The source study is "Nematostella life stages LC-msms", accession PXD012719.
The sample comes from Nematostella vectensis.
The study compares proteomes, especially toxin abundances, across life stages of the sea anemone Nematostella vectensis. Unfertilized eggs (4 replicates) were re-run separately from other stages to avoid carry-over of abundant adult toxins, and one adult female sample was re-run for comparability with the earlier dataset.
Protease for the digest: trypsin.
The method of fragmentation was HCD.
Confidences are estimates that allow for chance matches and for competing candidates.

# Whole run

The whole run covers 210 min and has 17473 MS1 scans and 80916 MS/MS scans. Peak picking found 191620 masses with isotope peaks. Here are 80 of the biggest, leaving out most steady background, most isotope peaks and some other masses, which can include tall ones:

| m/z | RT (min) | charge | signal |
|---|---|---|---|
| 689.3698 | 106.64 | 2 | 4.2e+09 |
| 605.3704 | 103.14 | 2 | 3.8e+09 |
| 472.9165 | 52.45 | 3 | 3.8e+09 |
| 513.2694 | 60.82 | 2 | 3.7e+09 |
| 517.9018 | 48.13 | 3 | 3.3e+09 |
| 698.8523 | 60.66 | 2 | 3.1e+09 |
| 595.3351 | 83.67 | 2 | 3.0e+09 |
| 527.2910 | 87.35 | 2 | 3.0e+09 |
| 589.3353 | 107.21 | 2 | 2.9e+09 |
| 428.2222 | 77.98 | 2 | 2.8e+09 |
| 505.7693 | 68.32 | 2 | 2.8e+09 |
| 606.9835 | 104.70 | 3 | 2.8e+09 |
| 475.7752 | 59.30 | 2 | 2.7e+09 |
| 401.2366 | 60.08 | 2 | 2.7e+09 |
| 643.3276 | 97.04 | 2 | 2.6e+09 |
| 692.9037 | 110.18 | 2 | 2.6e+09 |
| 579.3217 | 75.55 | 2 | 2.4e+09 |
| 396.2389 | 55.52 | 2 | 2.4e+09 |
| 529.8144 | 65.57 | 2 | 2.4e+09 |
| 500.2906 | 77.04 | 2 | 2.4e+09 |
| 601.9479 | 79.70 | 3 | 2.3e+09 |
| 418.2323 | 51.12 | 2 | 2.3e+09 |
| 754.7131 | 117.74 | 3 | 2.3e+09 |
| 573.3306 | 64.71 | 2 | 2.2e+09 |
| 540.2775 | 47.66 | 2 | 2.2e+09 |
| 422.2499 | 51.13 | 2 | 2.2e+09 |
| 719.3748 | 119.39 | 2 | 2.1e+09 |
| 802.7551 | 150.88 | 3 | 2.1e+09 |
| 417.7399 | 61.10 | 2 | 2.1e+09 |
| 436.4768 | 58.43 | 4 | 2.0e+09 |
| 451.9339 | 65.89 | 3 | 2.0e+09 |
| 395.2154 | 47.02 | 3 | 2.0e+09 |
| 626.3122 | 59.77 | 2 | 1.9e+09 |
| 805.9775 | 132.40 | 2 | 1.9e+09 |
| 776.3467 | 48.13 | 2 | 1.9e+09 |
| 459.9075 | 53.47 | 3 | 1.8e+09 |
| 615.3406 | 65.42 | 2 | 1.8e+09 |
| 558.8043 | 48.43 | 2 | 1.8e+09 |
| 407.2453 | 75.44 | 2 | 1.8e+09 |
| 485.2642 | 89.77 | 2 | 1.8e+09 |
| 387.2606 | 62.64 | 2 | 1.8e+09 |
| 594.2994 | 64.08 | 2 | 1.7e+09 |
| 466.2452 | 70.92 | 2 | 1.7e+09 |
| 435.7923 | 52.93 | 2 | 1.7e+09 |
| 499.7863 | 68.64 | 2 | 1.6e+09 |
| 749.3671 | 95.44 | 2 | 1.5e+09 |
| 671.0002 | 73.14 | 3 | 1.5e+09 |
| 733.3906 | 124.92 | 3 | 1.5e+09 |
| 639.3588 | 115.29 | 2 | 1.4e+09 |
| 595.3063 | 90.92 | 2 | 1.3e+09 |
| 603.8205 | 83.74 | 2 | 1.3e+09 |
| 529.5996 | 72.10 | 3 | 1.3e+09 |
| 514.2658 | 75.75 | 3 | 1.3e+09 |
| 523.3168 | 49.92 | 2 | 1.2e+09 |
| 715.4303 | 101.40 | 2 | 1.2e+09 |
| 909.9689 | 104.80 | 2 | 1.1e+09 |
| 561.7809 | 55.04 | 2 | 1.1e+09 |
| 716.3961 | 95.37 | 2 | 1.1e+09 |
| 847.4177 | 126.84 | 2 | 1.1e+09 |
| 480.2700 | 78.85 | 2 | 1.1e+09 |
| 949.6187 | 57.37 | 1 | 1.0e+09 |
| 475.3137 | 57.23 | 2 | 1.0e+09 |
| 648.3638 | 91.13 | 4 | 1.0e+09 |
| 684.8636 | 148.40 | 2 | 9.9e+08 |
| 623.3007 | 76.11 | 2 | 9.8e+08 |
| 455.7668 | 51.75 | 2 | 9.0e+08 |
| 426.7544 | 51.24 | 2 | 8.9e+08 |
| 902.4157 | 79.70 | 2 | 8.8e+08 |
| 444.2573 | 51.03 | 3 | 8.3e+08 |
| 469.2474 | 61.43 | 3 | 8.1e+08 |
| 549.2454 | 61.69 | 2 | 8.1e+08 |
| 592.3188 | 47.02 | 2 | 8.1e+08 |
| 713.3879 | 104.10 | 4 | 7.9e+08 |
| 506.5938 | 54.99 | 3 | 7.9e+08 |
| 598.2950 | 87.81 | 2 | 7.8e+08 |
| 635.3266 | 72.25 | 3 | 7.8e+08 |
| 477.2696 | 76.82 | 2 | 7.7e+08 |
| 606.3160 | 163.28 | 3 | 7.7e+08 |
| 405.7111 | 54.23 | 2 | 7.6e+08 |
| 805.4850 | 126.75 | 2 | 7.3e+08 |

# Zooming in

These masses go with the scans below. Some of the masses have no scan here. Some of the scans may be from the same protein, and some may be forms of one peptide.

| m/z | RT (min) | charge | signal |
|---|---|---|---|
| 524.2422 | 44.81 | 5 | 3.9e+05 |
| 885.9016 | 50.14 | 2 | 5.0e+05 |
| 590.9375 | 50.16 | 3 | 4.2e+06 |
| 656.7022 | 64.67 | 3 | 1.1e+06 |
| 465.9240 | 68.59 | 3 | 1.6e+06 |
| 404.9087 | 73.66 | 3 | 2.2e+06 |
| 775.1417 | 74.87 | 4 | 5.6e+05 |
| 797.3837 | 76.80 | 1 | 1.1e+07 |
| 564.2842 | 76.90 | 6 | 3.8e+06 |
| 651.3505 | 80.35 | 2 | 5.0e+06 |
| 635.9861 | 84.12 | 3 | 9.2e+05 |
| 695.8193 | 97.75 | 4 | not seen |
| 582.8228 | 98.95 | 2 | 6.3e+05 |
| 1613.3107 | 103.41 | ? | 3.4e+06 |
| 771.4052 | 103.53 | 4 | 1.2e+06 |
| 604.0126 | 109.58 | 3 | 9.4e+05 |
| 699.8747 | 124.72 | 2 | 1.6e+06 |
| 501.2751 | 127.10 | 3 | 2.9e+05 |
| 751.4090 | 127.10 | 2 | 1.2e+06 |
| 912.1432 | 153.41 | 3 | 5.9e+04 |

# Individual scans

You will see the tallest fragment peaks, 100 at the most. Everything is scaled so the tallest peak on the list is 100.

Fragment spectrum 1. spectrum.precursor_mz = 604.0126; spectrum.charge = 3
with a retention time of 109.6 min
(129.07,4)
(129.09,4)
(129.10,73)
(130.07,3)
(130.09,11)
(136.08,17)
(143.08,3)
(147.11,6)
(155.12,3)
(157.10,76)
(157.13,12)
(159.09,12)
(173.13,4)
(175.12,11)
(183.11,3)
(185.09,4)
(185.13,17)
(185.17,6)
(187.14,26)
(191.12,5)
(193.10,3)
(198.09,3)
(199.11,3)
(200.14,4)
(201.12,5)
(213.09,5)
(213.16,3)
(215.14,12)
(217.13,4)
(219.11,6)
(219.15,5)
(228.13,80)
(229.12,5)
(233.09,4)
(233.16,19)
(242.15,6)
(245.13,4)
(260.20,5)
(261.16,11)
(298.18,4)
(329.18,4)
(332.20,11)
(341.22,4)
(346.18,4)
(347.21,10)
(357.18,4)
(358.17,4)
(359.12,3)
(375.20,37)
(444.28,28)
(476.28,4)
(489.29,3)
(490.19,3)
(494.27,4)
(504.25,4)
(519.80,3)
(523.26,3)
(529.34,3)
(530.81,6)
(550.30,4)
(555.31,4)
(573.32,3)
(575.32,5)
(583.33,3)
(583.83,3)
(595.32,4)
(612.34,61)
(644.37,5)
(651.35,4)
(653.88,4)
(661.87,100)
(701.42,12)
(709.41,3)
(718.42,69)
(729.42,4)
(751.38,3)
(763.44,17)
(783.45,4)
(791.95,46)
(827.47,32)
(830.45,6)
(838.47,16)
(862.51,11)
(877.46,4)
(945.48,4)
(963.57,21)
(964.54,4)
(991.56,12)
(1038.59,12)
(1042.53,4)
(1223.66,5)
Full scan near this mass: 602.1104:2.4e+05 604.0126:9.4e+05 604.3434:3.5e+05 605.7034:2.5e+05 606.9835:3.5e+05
Candidates:
* [+43.0058]-LAFLVGQSLHKEPSLK, 0.85
Protein: Piwi1 (A0A286RTH9)
Annotated peaks:
m/z 129.10: a1
m/z 130.09: y1-NH3
m/z 147.11: y1
m/z 157.10: b1
m/z 173.13: int(SL-CO)
m/z 183.11: int(SL-H2O)
m/z 185.09: int(PS)
m/z 185.17: int(LV-CO)
m/z 191.12: int(AF-CO)
m/z 200.14: a2
m/z 201.12: int(SL)
m/z 213.16: int(LV)
m/z 219.11: int(AF)
m/z 228.13: b2
m/z 233.16: int(FL-CO)
m/z 260.20: y2
m/z 261.16: int(FL)
m/z 298.18: int(PSL)
m/z 329.18: int(QSL)
m/z 332.20: int(AFL)
m/z 347.21: a3
m/z 375.20: b3
m/z 444.28: y4
m/z 519.80: y9 2+
m/z 555.31: b10 2+
m/z 573.32: y5
m/z 575.32: y10-NH3 2+
m/z 583.83: y10 2+
m/z 612.34: y11 2+
m/z 661.87: y12 2+
m/z 701.42: y6
m/z 709.41: y13-H2O 2+
m/z 718.42: y13 2+
m/z 791.95: y14 2+
m/z 827.47: y15 2+
m/z 838.47: y7
m/z 1038.59: y9
m/z 1223.66: y11

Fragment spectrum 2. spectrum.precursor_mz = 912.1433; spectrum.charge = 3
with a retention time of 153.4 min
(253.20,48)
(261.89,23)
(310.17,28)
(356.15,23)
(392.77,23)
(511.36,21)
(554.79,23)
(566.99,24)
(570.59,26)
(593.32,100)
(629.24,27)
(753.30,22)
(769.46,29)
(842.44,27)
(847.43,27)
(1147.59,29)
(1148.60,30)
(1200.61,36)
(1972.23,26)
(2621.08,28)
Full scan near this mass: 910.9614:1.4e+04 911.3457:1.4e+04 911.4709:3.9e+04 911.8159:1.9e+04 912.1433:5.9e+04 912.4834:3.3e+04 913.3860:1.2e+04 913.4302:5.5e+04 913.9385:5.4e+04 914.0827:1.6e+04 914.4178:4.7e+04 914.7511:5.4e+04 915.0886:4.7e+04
Candidates:
* SQQDKLFPGLALAYATWFAASGVYK at M+2, 0.60
Protein: Acyl-coenzyme A oxidase (NEMVEDRAFT_v1g170851, A7SI32), if the peptide is right
Annotated peaks:
m/z 310.17: y2
m/z 593.32: b11 2+
m/z 842.44: y8
m/z 847.43: b7
m/z 1200.61: y11

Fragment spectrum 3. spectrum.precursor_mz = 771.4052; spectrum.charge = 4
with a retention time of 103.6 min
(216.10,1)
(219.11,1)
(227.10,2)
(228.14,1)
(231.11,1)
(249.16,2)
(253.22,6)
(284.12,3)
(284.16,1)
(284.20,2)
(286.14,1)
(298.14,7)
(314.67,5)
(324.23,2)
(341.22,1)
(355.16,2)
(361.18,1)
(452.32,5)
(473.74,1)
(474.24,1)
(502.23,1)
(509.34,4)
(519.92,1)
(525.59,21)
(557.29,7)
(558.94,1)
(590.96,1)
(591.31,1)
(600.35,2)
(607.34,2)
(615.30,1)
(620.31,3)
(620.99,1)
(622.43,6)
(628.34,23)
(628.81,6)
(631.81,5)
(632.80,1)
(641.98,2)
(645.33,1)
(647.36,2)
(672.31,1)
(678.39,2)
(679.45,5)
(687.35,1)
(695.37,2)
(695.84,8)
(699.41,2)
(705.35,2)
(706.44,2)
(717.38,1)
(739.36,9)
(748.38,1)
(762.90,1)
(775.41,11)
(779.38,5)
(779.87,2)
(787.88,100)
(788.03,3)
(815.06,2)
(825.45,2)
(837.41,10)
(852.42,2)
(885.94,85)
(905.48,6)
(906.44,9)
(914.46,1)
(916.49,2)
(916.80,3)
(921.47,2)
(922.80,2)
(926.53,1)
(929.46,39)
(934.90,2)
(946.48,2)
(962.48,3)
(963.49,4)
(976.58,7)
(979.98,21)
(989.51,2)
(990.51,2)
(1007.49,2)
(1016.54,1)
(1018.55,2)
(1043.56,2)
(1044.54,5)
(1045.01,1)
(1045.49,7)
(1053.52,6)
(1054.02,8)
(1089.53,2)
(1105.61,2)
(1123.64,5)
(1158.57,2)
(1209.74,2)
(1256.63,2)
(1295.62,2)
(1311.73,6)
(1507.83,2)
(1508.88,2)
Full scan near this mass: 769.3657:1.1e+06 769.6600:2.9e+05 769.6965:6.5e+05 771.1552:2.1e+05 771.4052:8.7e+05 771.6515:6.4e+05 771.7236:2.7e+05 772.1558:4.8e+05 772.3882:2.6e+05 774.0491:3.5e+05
Candidates:
* GLKPLLGPEAFTSPVPSQSFMSPRPPMGR at M+1, 0.90
Protein: Eukaryotic translation initiation factor 4E nuclear import factor 1 (NEMVEDRAFT_v1g248360, A7T0K1)
Annotated peaks:
m/z 216.10: int(SQ)
m/z 219.11: int(AF)
m/z 227.10: int(PE)
m/z 284.12: int(GPE)
m/z 284.20: int(LLG)
m/z 286.14: int(TSP)
m/z 298.14: int(PEA)
m/z 324.23: int(PLL)
m/z 355.16: int(GPEA)
m/z 452.32: int(LKPL)
m/z 509.34: b5
m/z 525.59: y14 3+
m/z 557.29: y5
m/z 590.96: y16 3+
m/z 607.34: int(PLLGPE)
m/z 622.43: b6
m/z 631.81: y11 2+
m/z 647.36: b13-H2O 2+
m/z 679.45: b7
m/z 695.84: y12 2+
m/z 739.36: y13 2+
m/z 779.38: y14-NH3 2+
m/z 787.88: y14 2+
m/z 837.41: y15 2+
m/z 885.94: y16 2+
m/z 929.46: y17 2+
m/z 976.58: b10
m/z 979.98: y18 2+
m/z 1018.55: b20-H2O 2+
m/z 1045.01: y19-NH3 2+
m/z 1053.52: y19 2+
m/z 1054.02: y19 2+ isotope
m/z 1123.64: b11
m/z 1311.73: b13

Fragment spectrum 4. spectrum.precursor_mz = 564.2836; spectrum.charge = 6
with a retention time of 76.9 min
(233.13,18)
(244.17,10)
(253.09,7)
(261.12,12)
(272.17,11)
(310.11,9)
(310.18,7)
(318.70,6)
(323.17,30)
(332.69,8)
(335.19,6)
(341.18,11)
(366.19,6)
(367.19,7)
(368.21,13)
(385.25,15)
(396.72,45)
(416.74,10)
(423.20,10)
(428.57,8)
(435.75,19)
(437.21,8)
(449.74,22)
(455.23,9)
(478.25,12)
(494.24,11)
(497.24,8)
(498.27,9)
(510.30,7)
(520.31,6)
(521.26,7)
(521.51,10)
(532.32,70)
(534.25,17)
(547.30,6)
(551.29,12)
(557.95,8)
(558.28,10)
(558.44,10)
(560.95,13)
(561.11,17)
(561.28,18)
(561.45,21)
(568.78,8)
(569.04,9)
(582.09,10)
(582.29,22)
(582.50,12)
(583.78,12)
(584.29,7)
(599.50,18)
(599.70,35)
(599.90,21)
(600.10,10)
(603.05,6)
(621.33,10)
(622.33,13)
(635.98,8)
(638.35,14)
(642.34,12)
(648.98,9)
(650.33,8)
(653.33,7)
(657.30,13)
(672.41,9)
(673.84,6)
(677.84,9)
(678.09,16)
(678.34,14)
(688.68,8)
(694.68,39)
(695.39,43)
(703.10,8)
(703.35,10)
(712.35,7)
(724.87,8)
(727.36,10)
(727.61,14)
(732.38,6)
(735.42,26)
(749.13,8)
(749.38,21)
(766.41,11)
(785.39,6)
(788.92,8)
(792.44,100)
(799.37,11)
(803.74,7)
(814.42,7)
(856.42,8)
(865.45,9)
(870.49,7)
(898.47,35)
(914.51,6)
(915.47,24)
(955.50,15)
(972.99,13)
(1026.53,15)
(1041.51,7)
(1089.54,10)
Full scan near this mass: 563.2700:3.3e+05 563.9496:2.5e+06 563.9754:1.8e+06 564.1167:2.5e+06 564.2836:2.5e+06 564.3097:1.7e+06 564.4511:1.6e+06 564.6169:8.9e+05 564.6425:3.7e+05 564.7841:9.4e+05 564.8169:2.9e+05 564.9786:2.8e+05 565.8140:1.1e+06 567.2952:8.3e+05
Candidates:
* QGTVSPTHYNVIHDTTGLRPDHWQQLSYK at M+2, 0.85
Protein: Piwi1 (A0A286RTH9)
Annotated peaks:
m/z 310.18: y2
m/z 455.23: b5-H2O
m/z 510.30: y4
m/z 534.25: b10-H2O 2+
m/z 560.95: p-H2O 6+
m/z 561.11: p-NH3 6+
m/z 561.28: p-NH3 6+ isotope
m/z 561.45: p-NH3 6+ 2nd isotope
m/z 583.78: b11-H2O 2+
m/z 621.33: y5-NH3
m/z 622.33: y5-NH3 isotope
m/z 638.35: y5
m/z 648.98: y16 3+
m/z 653.33: b7-H2O
m/z 694.68: y17 3+
m/z 732.38: y18 3+
m/z 749.38: y6-NH3
m/z 766.41: y6
m/z 814.42: y13 2+
m/z 856.42: y14-NH3 2+
m/z 915.47: y15 2+
m/z 972.99: y16 2+
m/z 1041.51: y17 2+
m/z 1089.54: y8

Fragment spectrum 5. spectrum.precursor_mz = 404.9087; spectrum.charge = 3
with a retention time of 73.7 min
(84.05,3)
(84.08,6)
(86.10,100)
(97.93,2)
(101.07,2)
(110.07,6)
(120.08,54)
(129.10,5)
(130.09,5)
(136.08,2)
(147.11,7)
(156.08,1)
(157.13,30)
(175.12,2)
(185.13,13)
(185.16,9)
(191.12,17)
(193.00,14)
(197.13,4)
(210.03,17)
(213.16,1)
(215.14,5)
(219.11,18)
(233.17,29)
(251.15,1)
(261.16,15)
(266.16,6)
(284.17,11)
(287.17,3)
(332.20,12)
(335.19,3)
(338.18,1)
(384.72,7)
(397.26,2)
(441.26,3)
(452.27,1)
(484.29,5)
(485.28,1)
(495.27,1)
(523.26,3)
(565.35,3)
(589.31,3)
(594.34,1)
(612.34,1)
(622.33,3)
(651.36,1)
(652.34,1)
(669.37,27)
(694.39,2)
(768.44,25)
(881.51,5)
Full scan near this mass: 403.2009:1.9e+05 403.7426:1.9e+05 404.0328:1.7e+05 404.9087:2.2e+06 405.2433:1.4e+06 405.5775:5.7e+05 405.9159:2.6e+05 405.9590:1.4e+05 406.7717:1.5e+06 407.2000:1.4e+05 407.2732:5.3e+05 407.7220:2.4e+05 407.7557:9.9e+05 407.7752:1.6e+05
Candidates:
* LAFLVGQSLHK, 0.99
Protein: Piwi1 (A0A286RTH9)
Annotated peaks:
m/z 84.05: immonium Q-NH3
m/z 84.08: immonium K-NH3
m/z 86.10: immonium L/I
m/z 101.07: immonium Q
m/z 110.07: immonium H
m/z 120.08: immonium F
m/z 129.10: y1-H2O
m/z 130.09: y1-NH3
m/z 147.11: y1
m/z 157.13: a2
m/z 185.13: b2
m/z 185.16: int(LV-CO)
m/z 191.12: int(AF-CO)
m/z 213.16: int(LV)
m/z 219.11: int(AF)
m/z 233.17: int(FL-CO)
m/z 251.15: int(LH)
m/z 261.16: int(FL)
m/z 266.16: y2-H2O
m/z 284.17: y2
m/z 332.20: b3
m/z 335.19: y6 2+
m/z 338.18: int(SLH)
m/z 384.72: y7 2+
m/z 397.26: y3
m/z 441.26: y8 2+
m/z 484.29: y4
m/z 594.34: y5-H2O
m/z 612.34: y5
m/z 651.36: y6-H2O
m/z 652.34: y6-NH3
m/z 669.37: y6
m/z 768.44: y7

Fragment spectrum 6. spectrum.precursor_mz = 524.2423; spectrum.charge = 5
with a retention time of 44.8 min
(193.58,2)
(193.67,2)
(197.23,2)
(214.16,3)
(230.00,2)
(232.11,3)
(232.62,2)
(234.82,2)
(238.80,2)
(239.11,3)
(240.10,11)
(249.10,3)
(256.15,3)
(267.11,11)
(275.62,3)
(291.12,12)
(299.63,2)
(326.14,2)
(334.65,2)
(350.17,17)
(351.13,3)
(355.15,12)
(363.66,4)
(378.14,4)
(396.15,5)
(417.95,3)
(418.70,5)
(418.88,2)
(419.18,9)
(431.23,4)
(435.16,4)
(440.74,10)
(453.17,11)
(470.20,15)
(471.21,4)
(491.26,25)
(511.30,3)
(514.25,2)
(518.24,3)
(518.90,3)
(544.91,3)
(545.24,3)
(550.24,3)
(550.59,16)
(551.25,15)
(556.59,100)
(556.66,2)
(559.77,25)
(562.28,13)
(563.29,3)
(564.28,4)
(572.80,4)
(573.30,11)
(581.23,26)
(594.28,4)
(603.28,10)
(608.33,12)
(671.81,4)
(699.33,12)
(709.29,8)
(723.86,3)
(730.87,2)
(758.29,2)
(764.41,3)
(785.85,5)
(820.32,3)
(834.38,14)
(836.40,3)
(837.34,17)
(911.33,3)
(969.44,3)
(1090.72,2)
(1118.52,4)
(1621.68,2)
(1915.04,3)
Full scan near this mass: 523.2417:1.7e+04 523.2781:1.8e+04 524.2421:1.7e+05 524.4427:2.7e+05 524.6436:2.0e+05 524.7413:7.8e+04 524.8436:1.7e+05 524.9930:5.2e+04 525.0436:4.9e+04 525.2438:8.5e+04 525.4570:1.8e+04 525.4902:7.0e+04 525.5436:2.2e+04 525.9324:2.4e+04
Candidates:
* HEEGQQQLPGGNHSPGQHHMQQR, 0.99
Protein: Eukaryotic translation initiation factor 4E nuclear import factor 1 (NEMVEDRAFT_v1g248360, A7T0K1)
Annotated peaks:
m/z 239.11: a2
m/z 249.10: b2-H2O
m/z 267.11: b2
m/z 291.12: b5 2+
m/z 326.14: int(PGGN)
m/z 350.17: y5 2+
m/z 355.15: b6 2+
m/z 378.14: b3-H2O
m/z 396.15: b3
m/z 418.70: y6 2+
m/z 419.18: b7 2+
m/z 431.23: y3
m/z 435.16: b4-H2O
m/z 453.17: b4
m/z 550.24: int(PGGNHS)
m/z 551.25: y9-NH3 2+
m/z 556.59: y15 3+
m/z 559.77: y9 2+
m/z 562.28: y4
m/z 581.23: b5
m/z 594.28: y16 3+
m/z 603.28: y10 2+
m/z 671.81: y11 2+
m/z 699.33: y5
m/z 709.29: b6
m/z 785.85: y14 2+
m/z 820.32: b7-NH3
m/z 834.38: y15 2+
m/z 836.40: y6
m/z 837.34: b7
m/z 1118.52: y9

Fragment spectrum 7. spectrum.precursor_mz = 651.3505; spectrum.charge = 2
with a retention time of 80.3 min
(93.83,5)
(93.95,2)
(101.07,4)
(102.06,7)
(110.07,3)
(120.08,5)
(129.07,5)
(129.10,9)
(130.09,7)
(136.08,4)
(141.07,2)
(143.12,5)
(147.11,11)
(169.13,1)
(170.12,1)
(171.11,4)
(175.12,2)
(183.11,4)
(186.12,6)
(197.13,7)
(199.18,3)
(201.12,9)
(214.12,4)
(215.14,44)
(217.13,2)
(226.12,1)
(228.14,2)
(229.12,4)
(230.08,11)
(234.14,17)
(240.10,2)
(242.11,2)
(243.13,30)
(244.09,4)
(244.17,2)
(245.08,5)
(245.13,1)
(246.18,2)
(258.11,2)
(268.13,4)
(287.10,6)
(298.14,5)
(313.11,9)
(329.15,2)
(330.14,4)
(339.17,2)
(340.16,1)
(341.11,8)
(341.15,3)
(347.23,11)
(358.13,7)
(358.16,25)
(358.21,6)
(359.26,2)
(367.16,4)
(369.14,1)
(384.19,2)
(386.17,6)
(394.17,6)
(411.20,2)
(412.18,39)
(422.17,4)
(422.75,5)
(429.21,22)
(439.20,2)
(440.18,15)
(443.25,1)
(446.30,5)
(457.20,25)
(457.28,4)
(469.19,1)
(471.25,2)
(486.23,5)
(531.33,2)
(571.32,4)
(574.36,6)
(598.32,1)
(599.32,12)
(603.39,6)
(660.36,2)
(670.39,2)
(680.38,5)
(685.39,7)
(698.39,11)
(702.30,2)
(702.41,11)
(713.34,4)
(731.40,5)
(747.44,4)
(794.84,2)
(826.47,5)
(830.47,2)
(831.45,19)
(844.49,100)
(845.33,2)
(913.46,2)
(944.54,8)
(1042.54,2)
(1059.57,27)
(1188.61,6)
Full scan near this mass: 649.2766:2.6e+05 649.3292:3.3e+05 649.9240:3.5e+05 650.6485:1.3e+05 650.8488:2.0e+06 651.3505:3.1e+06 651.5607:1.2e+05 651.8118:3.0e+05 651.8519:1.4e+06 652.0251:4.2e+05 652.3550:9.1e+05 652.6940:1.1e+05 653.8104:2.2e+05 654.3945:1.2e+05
Candidates:
* LEDLEQQVLSK, 0.99
Protein: Eukaryotic translation initiation factor 4E nuclear import factor 1 (NEMVEDRAFT_v1g248360, A7T0K1)
Annotated peaks:
m/z 101.07: immonium Q
m/z 102.06: immonium E
m/z 129.10: y1-H2O
m/z 130.09: y1-NH3
m/z 147.11: y1
m/z 215.14: a2
m/z 234.14: y2
m/z 243.13: b2
m/z 347.23: y3
m/z 358.16: b3
m/z 386.17: int(EQQ)
m/z 443.25: a4
m/z 446.30: y4
m/z 471.25: b4
m/z 574.36: y5
m/z 685.39: y6-NH3
m/z 702.41: y6
m/z 831.45: y7
m/z 944.54: y8
m/z 1042.54: y9-NH3
m/z 1059.57: y9
m/z 1188.61: y10

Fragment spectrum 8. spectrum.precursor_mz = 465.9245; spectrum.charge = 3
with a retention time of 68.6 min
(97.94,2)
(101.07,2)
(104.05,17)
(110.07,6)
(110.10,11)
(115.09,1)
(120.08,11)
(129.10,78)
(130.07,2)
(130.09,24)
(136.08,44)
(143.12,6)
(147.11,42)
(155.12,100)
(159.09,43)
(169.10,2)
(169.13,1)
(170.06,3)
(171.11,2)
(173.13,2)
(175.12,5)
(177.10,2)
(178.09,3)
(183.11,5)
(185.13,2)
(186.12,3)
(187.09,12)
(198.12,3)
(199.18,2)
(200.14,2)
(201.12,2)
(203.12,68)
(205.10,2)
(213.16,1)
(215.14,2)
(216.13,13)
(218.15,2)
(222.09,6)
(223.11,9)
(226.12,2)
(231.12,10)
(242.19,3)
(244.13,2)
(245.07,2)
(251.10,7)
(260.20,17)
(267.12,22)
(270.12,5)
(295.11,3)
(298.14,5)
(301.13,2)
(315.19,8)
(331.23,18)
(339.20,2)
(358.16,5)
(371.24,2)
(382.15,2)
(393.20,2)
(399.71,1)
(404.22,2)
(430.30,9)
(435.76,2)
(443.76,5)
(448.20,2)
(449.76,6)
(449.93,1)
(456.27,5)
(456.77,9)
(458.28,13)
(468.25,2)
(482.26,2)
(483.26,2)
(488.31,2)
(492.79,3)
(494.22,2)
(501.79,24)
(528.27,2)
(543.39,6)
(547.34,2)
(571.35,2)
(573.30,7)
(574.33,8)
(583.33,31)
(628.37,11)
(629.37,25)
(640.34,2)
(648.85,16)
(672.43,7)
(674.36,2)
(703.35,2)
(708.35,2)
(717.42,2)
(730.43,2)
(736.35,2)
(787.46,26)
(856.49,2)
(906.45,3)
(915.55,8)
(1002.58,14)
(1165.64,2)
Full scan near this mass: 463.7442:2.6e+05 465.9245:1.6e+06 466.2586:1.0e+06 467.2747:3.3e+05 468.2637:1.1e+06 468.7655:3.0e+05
Candidates:
* VMYSKDELVALK, 0.99
Protein: Eukaryotic translation initiation factor 4E nuclear import factor 1 (NEMVEDRAFT_v1g248360, A7T0K1)
Annotated peaks:
m/z 104.05: immonium M
m/z 129.10: y1-H2O
m/z 130.09: y1-NH3
m/z 136.08: immonium Y
m/z 143.12: int(VA-CO)
m/z 147.11: y1
m/z 171.11: int(VA)
m/z 185.13: int(AL)
m/z 198.12: int(SK-H2O)
m/z 203.12: a2
m/z 213.16: int(LV)
m/z 216.13: int(SK)
m/z 223.11: int(YS-CO)
m/z 231.12: b2
m/z 242.19: y2-H2O
m/z 244.13: int(KD)
m/z 245.07: int(DE)
m/z 251.10: int(YS)
m/z 260.20: y2
m/z 267.12: int(MY-CO)
m/z 295.11: int(MY)
m/z 331.23: y3
m/z 358.16: int(DEL)
m/z 430.30: y4
m/z 449.76: y8-NH3 2+
m/z 458.28: y8 2+
m/z 492.79: y9-H2O 2+
m/z 494.22: int(YSKD)
m/z 501.79: y9 2+
m/z 543.39: y5
m/z 574.33: y10-H2O 2+
m/z 583.33: y10 2+
m/z 640.34: y11-NH3 2+
m/z 648.85: y11 2+
m/z 672.43: y6
m/z 787.46: y7
m/z 915.55: y8
m/z 1002.58: y9
m/z 1165.64: y10

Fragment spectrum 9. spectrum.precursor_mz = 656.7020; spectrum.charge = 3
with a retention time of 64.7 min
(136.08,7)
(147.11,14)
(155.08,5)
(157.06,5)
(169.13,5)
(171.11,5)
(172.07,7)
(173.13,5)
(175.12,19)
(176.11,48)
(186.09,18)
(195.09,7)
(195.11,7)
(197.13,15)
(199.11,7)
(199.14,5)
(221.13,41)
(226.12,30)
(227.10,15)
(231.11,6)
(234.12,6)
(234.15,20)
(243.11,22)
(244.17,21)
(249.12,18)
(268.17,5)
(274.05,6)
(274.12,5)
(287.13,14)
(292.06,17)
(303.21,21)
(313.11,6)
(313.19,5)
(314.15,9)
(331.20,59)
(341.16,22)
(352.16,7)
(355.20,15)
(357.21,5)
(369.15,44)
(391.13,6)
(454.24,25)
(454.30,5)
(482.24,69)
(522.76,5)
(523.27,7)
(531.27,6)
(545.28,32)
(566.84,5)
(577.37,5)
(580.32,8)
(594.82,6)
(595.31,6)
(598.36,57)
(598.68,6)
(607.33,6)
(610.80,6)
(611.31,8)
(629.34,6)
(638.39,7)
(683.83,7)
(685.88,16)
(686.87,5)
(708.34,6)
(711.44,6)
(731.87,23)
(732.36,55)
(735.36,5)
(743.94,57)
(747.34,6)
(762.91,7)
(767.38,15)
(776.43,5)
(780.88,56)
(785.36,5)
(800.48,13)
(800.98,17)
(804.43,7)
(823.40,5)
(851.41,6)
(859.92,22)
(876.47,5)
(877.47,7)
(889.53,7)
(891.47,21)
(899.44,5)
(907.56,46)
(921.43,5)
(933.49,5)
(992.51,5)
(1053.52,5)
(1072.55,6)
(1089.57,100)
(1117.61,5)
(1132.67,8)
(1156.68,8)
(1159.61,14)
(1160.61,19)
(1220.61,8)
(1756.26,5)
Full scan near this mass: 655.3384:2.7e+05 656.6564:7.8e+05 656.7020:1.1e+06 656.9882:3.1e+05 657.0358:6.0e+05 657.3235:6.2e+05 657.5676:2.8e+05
Candidates:
* SSGHLPEKPQPVIPGLPSK, 0.99
Protein: Eukaryotic translation initiation factor 4E nuclear import factor 1 (NEMVEDRAFT_v1g248360, A7T0K1)
Annotated peaks:
m/z 147.11: y1
m/z 157.06: b2-H2O
m/z 234.15: y2
m/z 268.17: int(IPG)
m/z 313.19: y3-H2O
m/z 331.20: y3
m/z 341.16: a4
m/z 355.20: int(PEK)
m/z 369.15: b4
m/z 482.24: b5
m/z 522.76: b10-NH3 2+
m/z 531.27: b10 2+
m/z 566.84: y11 2+
m/z 577.37: int(PVIPGL)
m/z 598.36: y6
m/z 598.68: y17 3+
m/z 629.34: b12 2+
m/z 685.88: b13 2+
m/z 708.34: b7
m/z 711.44: y7
m/z 743.94: y14 2+
m/z 762.91: b15 2+
m/z 800.48: y15 2+
m/z 800.98: y15 2+ isotope
m/z 907.56: y9
m/z 933.49: b9
m/z 1132.67: y11

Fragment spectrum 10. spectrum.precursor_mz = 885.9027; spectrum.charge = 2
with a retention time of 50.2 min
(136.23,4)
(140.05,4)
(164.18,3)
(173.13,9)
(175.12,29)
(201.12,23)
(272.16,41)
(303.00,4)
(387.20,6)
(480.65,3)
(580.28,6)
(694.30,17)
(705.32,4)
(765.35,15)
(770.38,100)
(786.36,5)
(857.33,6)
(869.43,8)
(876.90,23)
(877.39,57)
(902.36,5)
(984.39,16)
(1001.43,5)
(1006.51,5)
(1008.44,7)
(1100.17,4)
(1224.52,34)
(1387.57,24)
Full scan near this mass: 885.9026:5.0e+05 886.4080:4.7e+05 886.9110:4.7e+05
Candidates:
* QSFGQGC[+57.0215]HVPQSAPDR, 0.90
Protein: Eukaryotic translation initiation factor 4E nuclear import factor 1 (NEMVEDRAFT_v1g248360, A7T0K1)
Annotated peaks:
m/z 175.12: y1
m/z 387.20: y3
m/z 770.38: y7
m/z 869.43: y8
m/z 876.90: p-H2O 2+
m/z 877.39: p-NH3 2+
m/z 902.36: b8
m/z 984.39: b9-NH3
m/z 1001.43: b9
m/z 1006.51: y9

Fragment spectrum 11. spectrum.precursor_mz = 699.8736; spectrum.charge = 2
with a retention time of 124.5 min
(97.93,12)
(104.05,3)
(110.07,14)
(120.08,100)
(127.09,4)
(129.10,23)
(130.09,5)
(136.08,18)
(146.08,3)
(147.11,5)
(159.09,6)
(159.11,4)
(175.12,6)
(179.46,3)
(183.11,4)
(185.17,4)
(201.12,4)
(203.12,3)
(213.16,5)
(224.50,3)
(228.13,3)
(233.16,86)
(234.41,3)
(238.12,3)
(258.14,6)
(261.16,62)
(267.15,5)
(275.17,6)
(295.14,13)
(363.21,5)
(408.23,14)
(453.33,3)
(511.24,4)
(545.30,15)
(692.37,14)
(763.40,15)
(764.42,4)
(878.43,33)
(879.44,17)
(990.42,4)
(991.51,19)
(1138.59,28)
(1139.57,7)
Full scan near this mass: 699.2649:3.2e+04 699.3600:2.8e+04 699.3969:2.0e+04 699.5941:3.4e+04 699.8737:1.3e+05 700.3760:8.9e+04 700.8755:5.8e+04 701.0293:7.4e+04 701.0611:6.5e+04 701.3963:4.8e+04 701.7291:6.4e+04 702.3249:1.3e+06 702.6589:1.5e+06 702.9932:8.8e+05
Candidates:
* IFFLDAFGNVQK, 0.99
Protein: Thioredoxin domain-containing protein 12 (NEMVEDRAFT_v1g163663, A7RX19)
Annotated peaks:
m/z 120.08: immonium F
m/z 129.10: y1-H2O
m/z 130.09: y1-NH3
m/z 147.11: y1
m/z 228.13: int(VQ)
m/z 233.16: a2
m/z 258.14: y2-NH3
m/z 261.16: b2
m/z 267.15: int(FF-CO)
m/z 275.17: y2
m/z 295.14: int(FF)
m/z 408.23: b3
m/z 545.30: y5
m/z 692.37: y6
m/z 763.40: y7
m/z 878.43: y8
m/z 991.51: y9
m/z 1138.59: y10

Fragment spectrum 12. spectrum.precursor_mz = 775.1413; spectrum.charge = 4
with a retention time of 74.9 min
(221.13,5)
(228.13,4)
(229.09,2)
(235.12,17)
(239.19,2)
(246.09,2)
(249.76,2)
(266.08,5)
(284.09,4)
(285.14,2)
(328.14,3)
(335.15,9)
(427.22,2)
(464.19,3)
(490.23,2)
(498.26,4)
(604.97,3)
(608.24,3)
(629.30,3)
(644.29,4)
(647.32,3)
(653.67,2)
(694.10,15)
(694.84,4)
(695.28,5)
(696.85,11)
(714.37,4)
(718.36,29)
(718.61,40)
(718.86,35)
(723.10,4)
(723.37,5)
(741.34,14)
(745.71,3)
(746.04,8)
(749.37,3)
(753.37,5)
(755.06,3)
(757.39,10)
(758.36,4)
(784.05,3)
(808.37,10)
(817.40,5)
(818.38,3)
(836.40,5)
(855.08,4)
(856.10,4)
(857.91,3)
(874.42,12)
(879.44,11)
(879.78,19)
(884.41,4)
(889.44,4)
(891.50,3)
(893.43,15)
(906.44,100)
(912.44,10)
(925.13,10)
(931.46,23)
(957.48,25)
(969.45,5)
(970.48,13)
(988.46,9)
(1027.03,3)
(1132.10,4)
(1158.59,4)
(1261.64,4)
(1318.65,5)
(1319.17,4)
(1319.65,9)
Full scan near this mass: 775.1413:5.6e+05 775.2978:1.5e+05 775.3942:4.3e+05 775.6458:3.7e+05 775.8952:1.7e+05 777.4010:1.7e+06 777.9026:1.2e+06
Candidates:
* NIPHNDGSPLLKPTAFRPYPGSSYSPER, 0.90
Protein: Eukaryotic translation initiation factor 4E nuclear import factor 1 (NEMVEDRAFT_v1g248360, A7T0K1)
Annotated peaks:
m/z 228.13: b2
m/z 464.19: int(PHND)
m/z 490.23: y9 2+
m/z 608.24: int(PHNDGS)
m/z 647.32: y17 3+
m/z 694.10: y25 4+
m/z 718.36: y26 4+
m/z 718.61: y26 4+ isotope
m/z 718.86: y26 4+ 2nd isotope
m/z 755.06: y20 3+
m/z 857.91: y15 2+
m/z 879.44: y24 3+
m/z 879.78: y24 3+ isotope
m/z 906.44: y16 2+
m/z 925.13: y25 3+
m/z 957.48: y26 3+
m/z 970.48: y17 2+
m/z 1027.03: y18 2+
m/z 1132.10: y20 2+
m/z 1158.59: b11
m/z 1261.64: y23 2+
m/z 1318.65: y24 2+

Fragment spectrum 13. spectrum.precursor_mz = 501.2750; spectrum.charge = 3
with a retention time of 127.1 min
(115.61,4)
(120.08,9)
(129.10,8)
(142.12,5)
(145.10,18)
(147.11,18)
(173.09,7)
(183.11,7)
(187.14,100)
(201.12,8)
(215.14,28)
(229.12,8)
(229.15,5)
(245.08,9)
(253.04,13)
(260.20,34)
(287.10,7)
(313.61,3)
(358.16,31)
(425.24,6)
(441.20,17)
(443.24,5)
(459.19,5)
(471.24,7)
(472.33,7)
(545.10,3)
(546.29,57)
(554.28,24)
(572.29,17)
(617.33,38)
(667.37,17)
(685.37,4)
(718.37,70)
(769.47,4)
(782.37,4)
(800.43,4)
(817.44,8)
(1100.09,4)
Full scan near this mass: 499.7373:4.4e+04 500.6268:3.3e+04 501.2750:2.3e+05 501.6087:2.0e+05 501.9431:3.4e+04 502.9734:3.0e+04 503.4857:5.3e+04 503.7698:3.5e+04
Candidates:
* TILDELVTAGNDLK, 0.99
Protein: Eukaryotic translation initiation factor 4E nuclear import factor 1 (NEMVEDRAFT_v1g248360, A7T0K1)
Annotated peaks:
m/z 129.10: y1-H2O
m/z 145.10: int(TA-CO)
m/z 147.11: y1
m/z 173.09: int(TA)
m/z 183.11: int(VT-H2O)
m/z 187.14: a2
m/z 201.12: int(VT)
m/z 215.14: b2
m/z 229.12: int(LD)
m/z 245.08: int(DE)
m/z 260.20: y2
m/z 287.10: int(GND)
m/z 358.16: int(LDE)
m/z 425.24: b4-H2O
m/z 546.29: y5
m/z 554.28: b5-H2O
m/z 572.29: b5
m/z 617.33: y6
m/z 667.37: b6-H2O
m/z 718.37: y7
m/z 817.44: y8

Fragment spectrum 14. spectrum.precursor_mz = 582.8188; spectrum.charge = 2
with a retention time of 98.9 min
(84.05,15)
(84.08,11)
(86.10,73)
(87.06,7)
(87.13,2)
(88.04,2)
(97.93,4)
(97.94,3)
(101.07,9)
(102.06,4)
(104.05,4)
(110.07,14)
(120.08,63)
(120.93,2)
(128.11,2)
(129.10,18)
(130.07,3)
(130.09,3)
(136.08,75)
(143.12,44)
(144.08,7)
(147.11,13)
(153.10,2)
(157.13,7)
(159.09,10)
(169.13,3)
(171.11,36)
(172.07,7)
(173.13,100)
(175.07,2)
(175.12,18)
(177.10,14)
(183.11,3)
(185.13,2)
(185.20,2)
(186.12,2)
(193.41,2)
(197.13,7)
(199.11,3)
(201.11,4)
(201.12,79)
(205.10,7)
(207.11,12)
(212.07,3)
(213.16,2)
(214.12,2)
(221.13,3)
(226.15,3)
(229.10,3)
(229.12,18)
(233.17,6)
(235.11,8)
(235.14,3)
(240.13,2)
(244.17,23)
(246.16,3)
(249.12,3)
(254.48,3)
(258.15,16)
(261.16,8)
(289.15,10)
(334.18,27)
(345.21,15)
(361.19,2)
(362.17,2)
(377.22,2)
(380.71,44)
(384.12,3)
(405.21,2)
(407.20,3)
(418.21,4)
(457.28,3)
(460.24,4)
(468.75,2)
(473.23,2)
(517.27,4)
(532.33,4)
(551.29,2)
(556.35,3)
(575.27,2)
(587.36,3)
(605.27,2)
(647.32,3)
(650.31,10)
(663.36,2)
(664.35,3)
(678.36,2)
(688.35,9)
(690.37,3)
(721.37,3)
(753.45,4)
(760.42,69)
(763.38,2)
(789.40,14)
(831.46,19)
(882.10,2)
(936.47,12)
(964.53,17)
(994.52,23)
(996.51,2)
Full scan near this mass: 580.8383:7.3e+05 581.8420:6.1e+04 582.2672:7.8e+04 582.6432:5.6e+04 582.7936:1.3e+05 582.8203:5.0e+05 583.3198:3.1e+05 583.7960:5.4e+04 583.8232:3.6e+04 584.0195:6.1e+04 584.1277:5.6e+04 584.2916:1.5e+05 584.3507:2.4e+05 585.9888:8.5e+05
Candidates:
* AVYAPMMLIR, 0.99
Protein: Acyl-coenzyme A oxidase (NEMVEDRAFT_v1g170851, A7SI32)
Annotated peaks:
m/z 86.10: immonium L/I
m/z 104.05: immonium M
m/z 136.08: immonium Y
m/z 143.12: a2
m/z 153.10: b2-H2O
m/z 171.11: b2
m/z 175.12: y1
m/z 334.18: b3
m/z 377.22: a4
m/z 380.71: y6 2+
m/z 405.21: b4
m/z 473.23: int(PMML)
m/z 532.33: y4
m/z 663.36: y5
m/z 760.42: y6
m/z 831.46: y7
m/z 994.52: y8

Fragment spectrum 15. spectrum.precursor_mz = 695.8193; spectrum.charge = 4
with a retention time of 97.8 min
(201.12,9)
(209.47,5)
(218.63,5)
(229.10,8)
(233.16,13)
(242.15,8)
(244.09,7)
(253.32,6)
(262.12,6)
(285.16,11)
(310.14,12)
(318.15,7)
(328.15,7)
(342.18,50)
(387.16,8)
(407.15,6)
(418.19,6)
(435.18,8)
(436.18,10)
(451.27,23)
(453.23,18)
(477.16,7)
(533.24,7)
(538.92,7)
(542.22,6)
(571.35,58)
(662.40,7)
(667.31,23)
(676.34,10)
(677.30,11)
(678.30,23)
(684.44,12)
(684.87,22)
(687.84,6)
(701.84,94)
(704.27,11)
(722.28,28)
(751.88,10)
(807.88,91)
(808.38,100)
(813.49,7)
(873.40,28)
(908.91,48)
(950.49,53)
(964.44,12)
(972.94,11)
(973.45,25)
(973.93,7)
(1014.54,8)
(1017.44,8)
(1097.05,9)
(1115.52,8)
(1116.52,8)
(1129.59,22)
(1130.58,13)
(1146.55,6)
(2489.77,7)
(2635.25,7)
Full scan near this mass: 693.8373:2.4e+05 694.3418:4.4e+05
Candidates:
* QDYSPMLQAMPDMRPMHSPDLYR at M+1, 0.99
Protein: Eukaryotic translation initiation factor 4E nuclear import factor 1 (NEMVEDRAFT_v1g248360, A7T0K1)
Annotated peaks:
m/z 244.09: b2
m/z 407.15: b3
m/z 451.27: y3
m/z 477.16: b4-NH3
m/z 538.92: y13 3+
m/z 677.30: b17 3+
m/z 701.84: y11 2+
m/z 704.27: b6-H2O
m/z 722.28: b6
m/z 807.88: y13 2+
m/z 808.38: y13 2+ isotope
m/z 873.40: y14 2+
m/z 908.91: y15 2+
m/z 964.44: y16-NH3 2+
m/z 972.94: y16 2+
m/z 973.45: y16 2+ isotope
m/z 1017.44: b9-NH3
m/z 1115.52: y9
m/z 1116.52: y9 isotope

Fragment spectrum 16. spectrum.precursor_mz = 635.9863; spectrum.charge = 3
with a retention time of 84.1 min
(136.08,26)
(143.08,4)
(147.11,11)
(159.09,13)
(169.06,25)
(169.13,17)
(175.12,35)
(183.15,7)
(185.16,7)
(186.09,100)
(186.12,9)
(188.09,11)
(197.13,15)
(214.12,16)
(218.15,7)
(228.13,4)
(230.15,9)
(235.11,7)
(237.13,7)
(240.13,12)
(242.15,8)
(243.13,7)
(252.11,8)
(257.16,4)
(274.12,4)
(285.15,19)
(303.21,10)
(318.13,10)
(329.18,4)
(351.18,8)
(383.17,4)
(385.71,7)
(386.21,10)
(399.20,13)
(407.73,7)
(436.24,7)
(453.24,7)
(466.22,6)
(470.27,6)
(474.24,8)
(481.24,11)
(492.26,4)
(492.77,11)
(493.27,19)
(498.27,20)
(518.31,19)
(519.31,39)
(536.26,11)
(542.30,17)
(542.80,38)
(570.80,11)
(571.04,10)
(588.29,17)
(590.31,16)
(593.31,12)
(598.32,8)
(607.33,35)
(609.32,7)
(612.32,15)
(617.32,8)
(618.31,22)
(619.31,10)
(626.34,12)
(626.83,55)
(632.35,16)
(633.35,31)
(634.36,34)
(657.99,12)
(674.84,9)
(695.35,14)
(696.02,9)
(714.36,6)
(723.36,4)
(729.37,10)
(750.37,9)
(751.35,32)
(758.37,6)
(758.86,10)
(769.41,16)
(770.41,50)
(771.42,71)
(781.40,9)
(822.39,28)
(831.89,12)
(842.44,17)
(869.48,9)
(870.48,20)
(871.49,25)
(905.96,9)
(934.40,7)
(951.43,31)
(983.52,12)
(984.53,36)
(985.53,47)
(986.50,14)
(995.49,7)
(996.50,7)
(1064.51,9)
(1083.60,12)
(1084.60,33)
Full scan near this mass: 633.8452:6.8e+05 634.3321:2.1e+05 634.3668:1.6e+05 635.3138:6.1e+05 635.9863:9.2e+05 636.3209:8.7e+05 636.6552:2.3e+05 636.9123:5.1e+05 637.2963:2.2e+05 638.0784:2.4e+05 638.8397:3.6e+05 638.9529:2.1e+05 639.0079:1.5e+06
Candidates:
* TKPIEC[+57.0215]IIEAYNNGQR, 0.90
Protein: Pyridoxal phosphate homeostasis protein (NEMVEDRAFT_v1g178404, A7RIJ0)
Annotated peaks:
m/z 136.08: immonium Y
m/z 175.12: y1
m/z 230.15: b2
m/z 474.24: y4
m/z 588.29: y5
m/z 729.37: b6
m/z 751.35: y6
m/z 822.39: y7
m/z 842.44: b7
m/z 934.40: y8-NH3
m/z 951.43: y8
m/z 1064.51: y9

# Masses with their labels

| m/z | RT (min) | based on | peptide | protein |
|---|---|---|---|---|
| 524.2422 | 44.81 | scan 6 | HEEGQQQLPGGNHSPGQHHMQQR | Eukaryotic translation initiation factor 4E nuclear import factor 1 (A7T0K1) |
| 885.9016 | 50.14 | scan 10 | QSFGQGC[+57.0215]HVPQSAPDR | Eukaryotic translation initiation factor 4E nuclear import factor 1 (A7T0K1) |
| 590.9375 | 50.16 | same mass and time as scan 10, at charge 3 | QSFGQGC[+57.0215]HVPQSAPDR | Eukaryotic translation initiation factor 4E nuclear import factor 1 (A7T0K1) |
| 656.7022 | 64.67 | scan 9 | SSGHLPEKPQPVIPGLPSK | Eukaryotic translation initiation factor 4E nuclear import factor 1 (A7T0K1) |
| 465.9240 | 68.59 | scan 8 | VMYSKDELVALK | Eukaryotic translation initiation factor 4E nuclear import factor 1 (A7T0K1) |
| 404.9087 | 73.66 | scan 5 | LAFLVGQSLHK | Piwi1 (A0A286RTH9) |
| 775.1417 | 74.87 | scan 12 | NIPHNDGSPLLKPTAFRPYPGSSYSPER | Eukaryotic translation initiation factor 4E nuclear import factor 1 (A7T0K1) |
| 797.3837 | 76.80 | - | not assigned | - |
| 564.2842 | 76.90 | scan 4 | QGTVSPTHYNVIHDTTGLRPDHWQQLSYK at M+2 | Piwi1 (A0A286RTH9) |
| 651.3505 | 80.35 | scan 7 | LEDLEQQVLSK | Eukaryotic translation initiation factor 4E nuclear import factor 1 (A7T0K1) |
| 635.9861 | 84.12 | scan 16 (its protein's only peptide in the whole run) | TKPIEC[+57.0215]IIEAYNNGQR | Pyridoxal phosphate homeostasis protein (A7RIJ0) (rests on one peptide) |
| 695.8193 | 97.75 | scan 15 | QDYSPMLQAMPDMRPMHSPDLYR at M+1 | Eukaryotic translation initiation factor 4E nuclear import factor 1 (A7T0K1) |
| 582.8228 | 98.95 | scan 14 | AVYAPMMLIR | Acyl-coenzyme A oxidase (A7SI32) |
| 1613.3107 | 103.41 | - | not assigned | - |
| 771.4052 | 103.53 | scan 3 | GLKPLLGPEAFTSPVPSQSFMSPRPPMGR at M+1 | Eukaryotic translation initiation factor 4E nuclear import factor 1 (A7T0K1) |
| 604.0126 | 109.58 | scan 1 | [+43.0058]-LAFLVGQSLHKEPSLK | Piwi1 (A0A286RTH9) |
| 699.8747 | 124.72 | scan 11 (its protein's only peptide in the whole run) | IFFLDAFGNVQK | Thioredoxin domain-containing protein 12 (A7RX19) (rests on one peptide) |
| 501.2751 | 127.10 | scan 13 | TILDELVTAGNDLK | Eukaryotic translation initiation factor 4E nuclear import factor 1 (A7T0K1) |
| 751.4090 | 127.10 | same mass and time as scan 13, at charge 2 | TILDELVTAGNDLK | Eukaryotic translation initiation factor 4E nuclear import factor 1 (A7T0K1) |
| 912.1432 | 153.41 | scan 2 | SQQDKLFPGLALAYATWFAASGVYK at M+2 (uncertain) | Acyl-coenzyme A oxidase (A7SI32), if the peptide is right |

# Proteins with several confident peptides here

- Scans 1, 4 and 5: 3 peptides of Piwi1 (A0A286RTH9). These scans cover residues 801-829 and 853-868 of its 876 residues.
- Scans 3, 6, 7, 8, 9, 10, 12, 13 and 15: 9 peptides of Eukaryotic translation initiation factor 4E nuclear import factor 1 (NEMVEDRAFT_v1g248360, A7T0K1). These scans cover residues 65-76, 136-151, 273-286, 557-567, 607-625, 721-749, 883-910, 1035-1057 and 1080-1102 of its 1311 residues.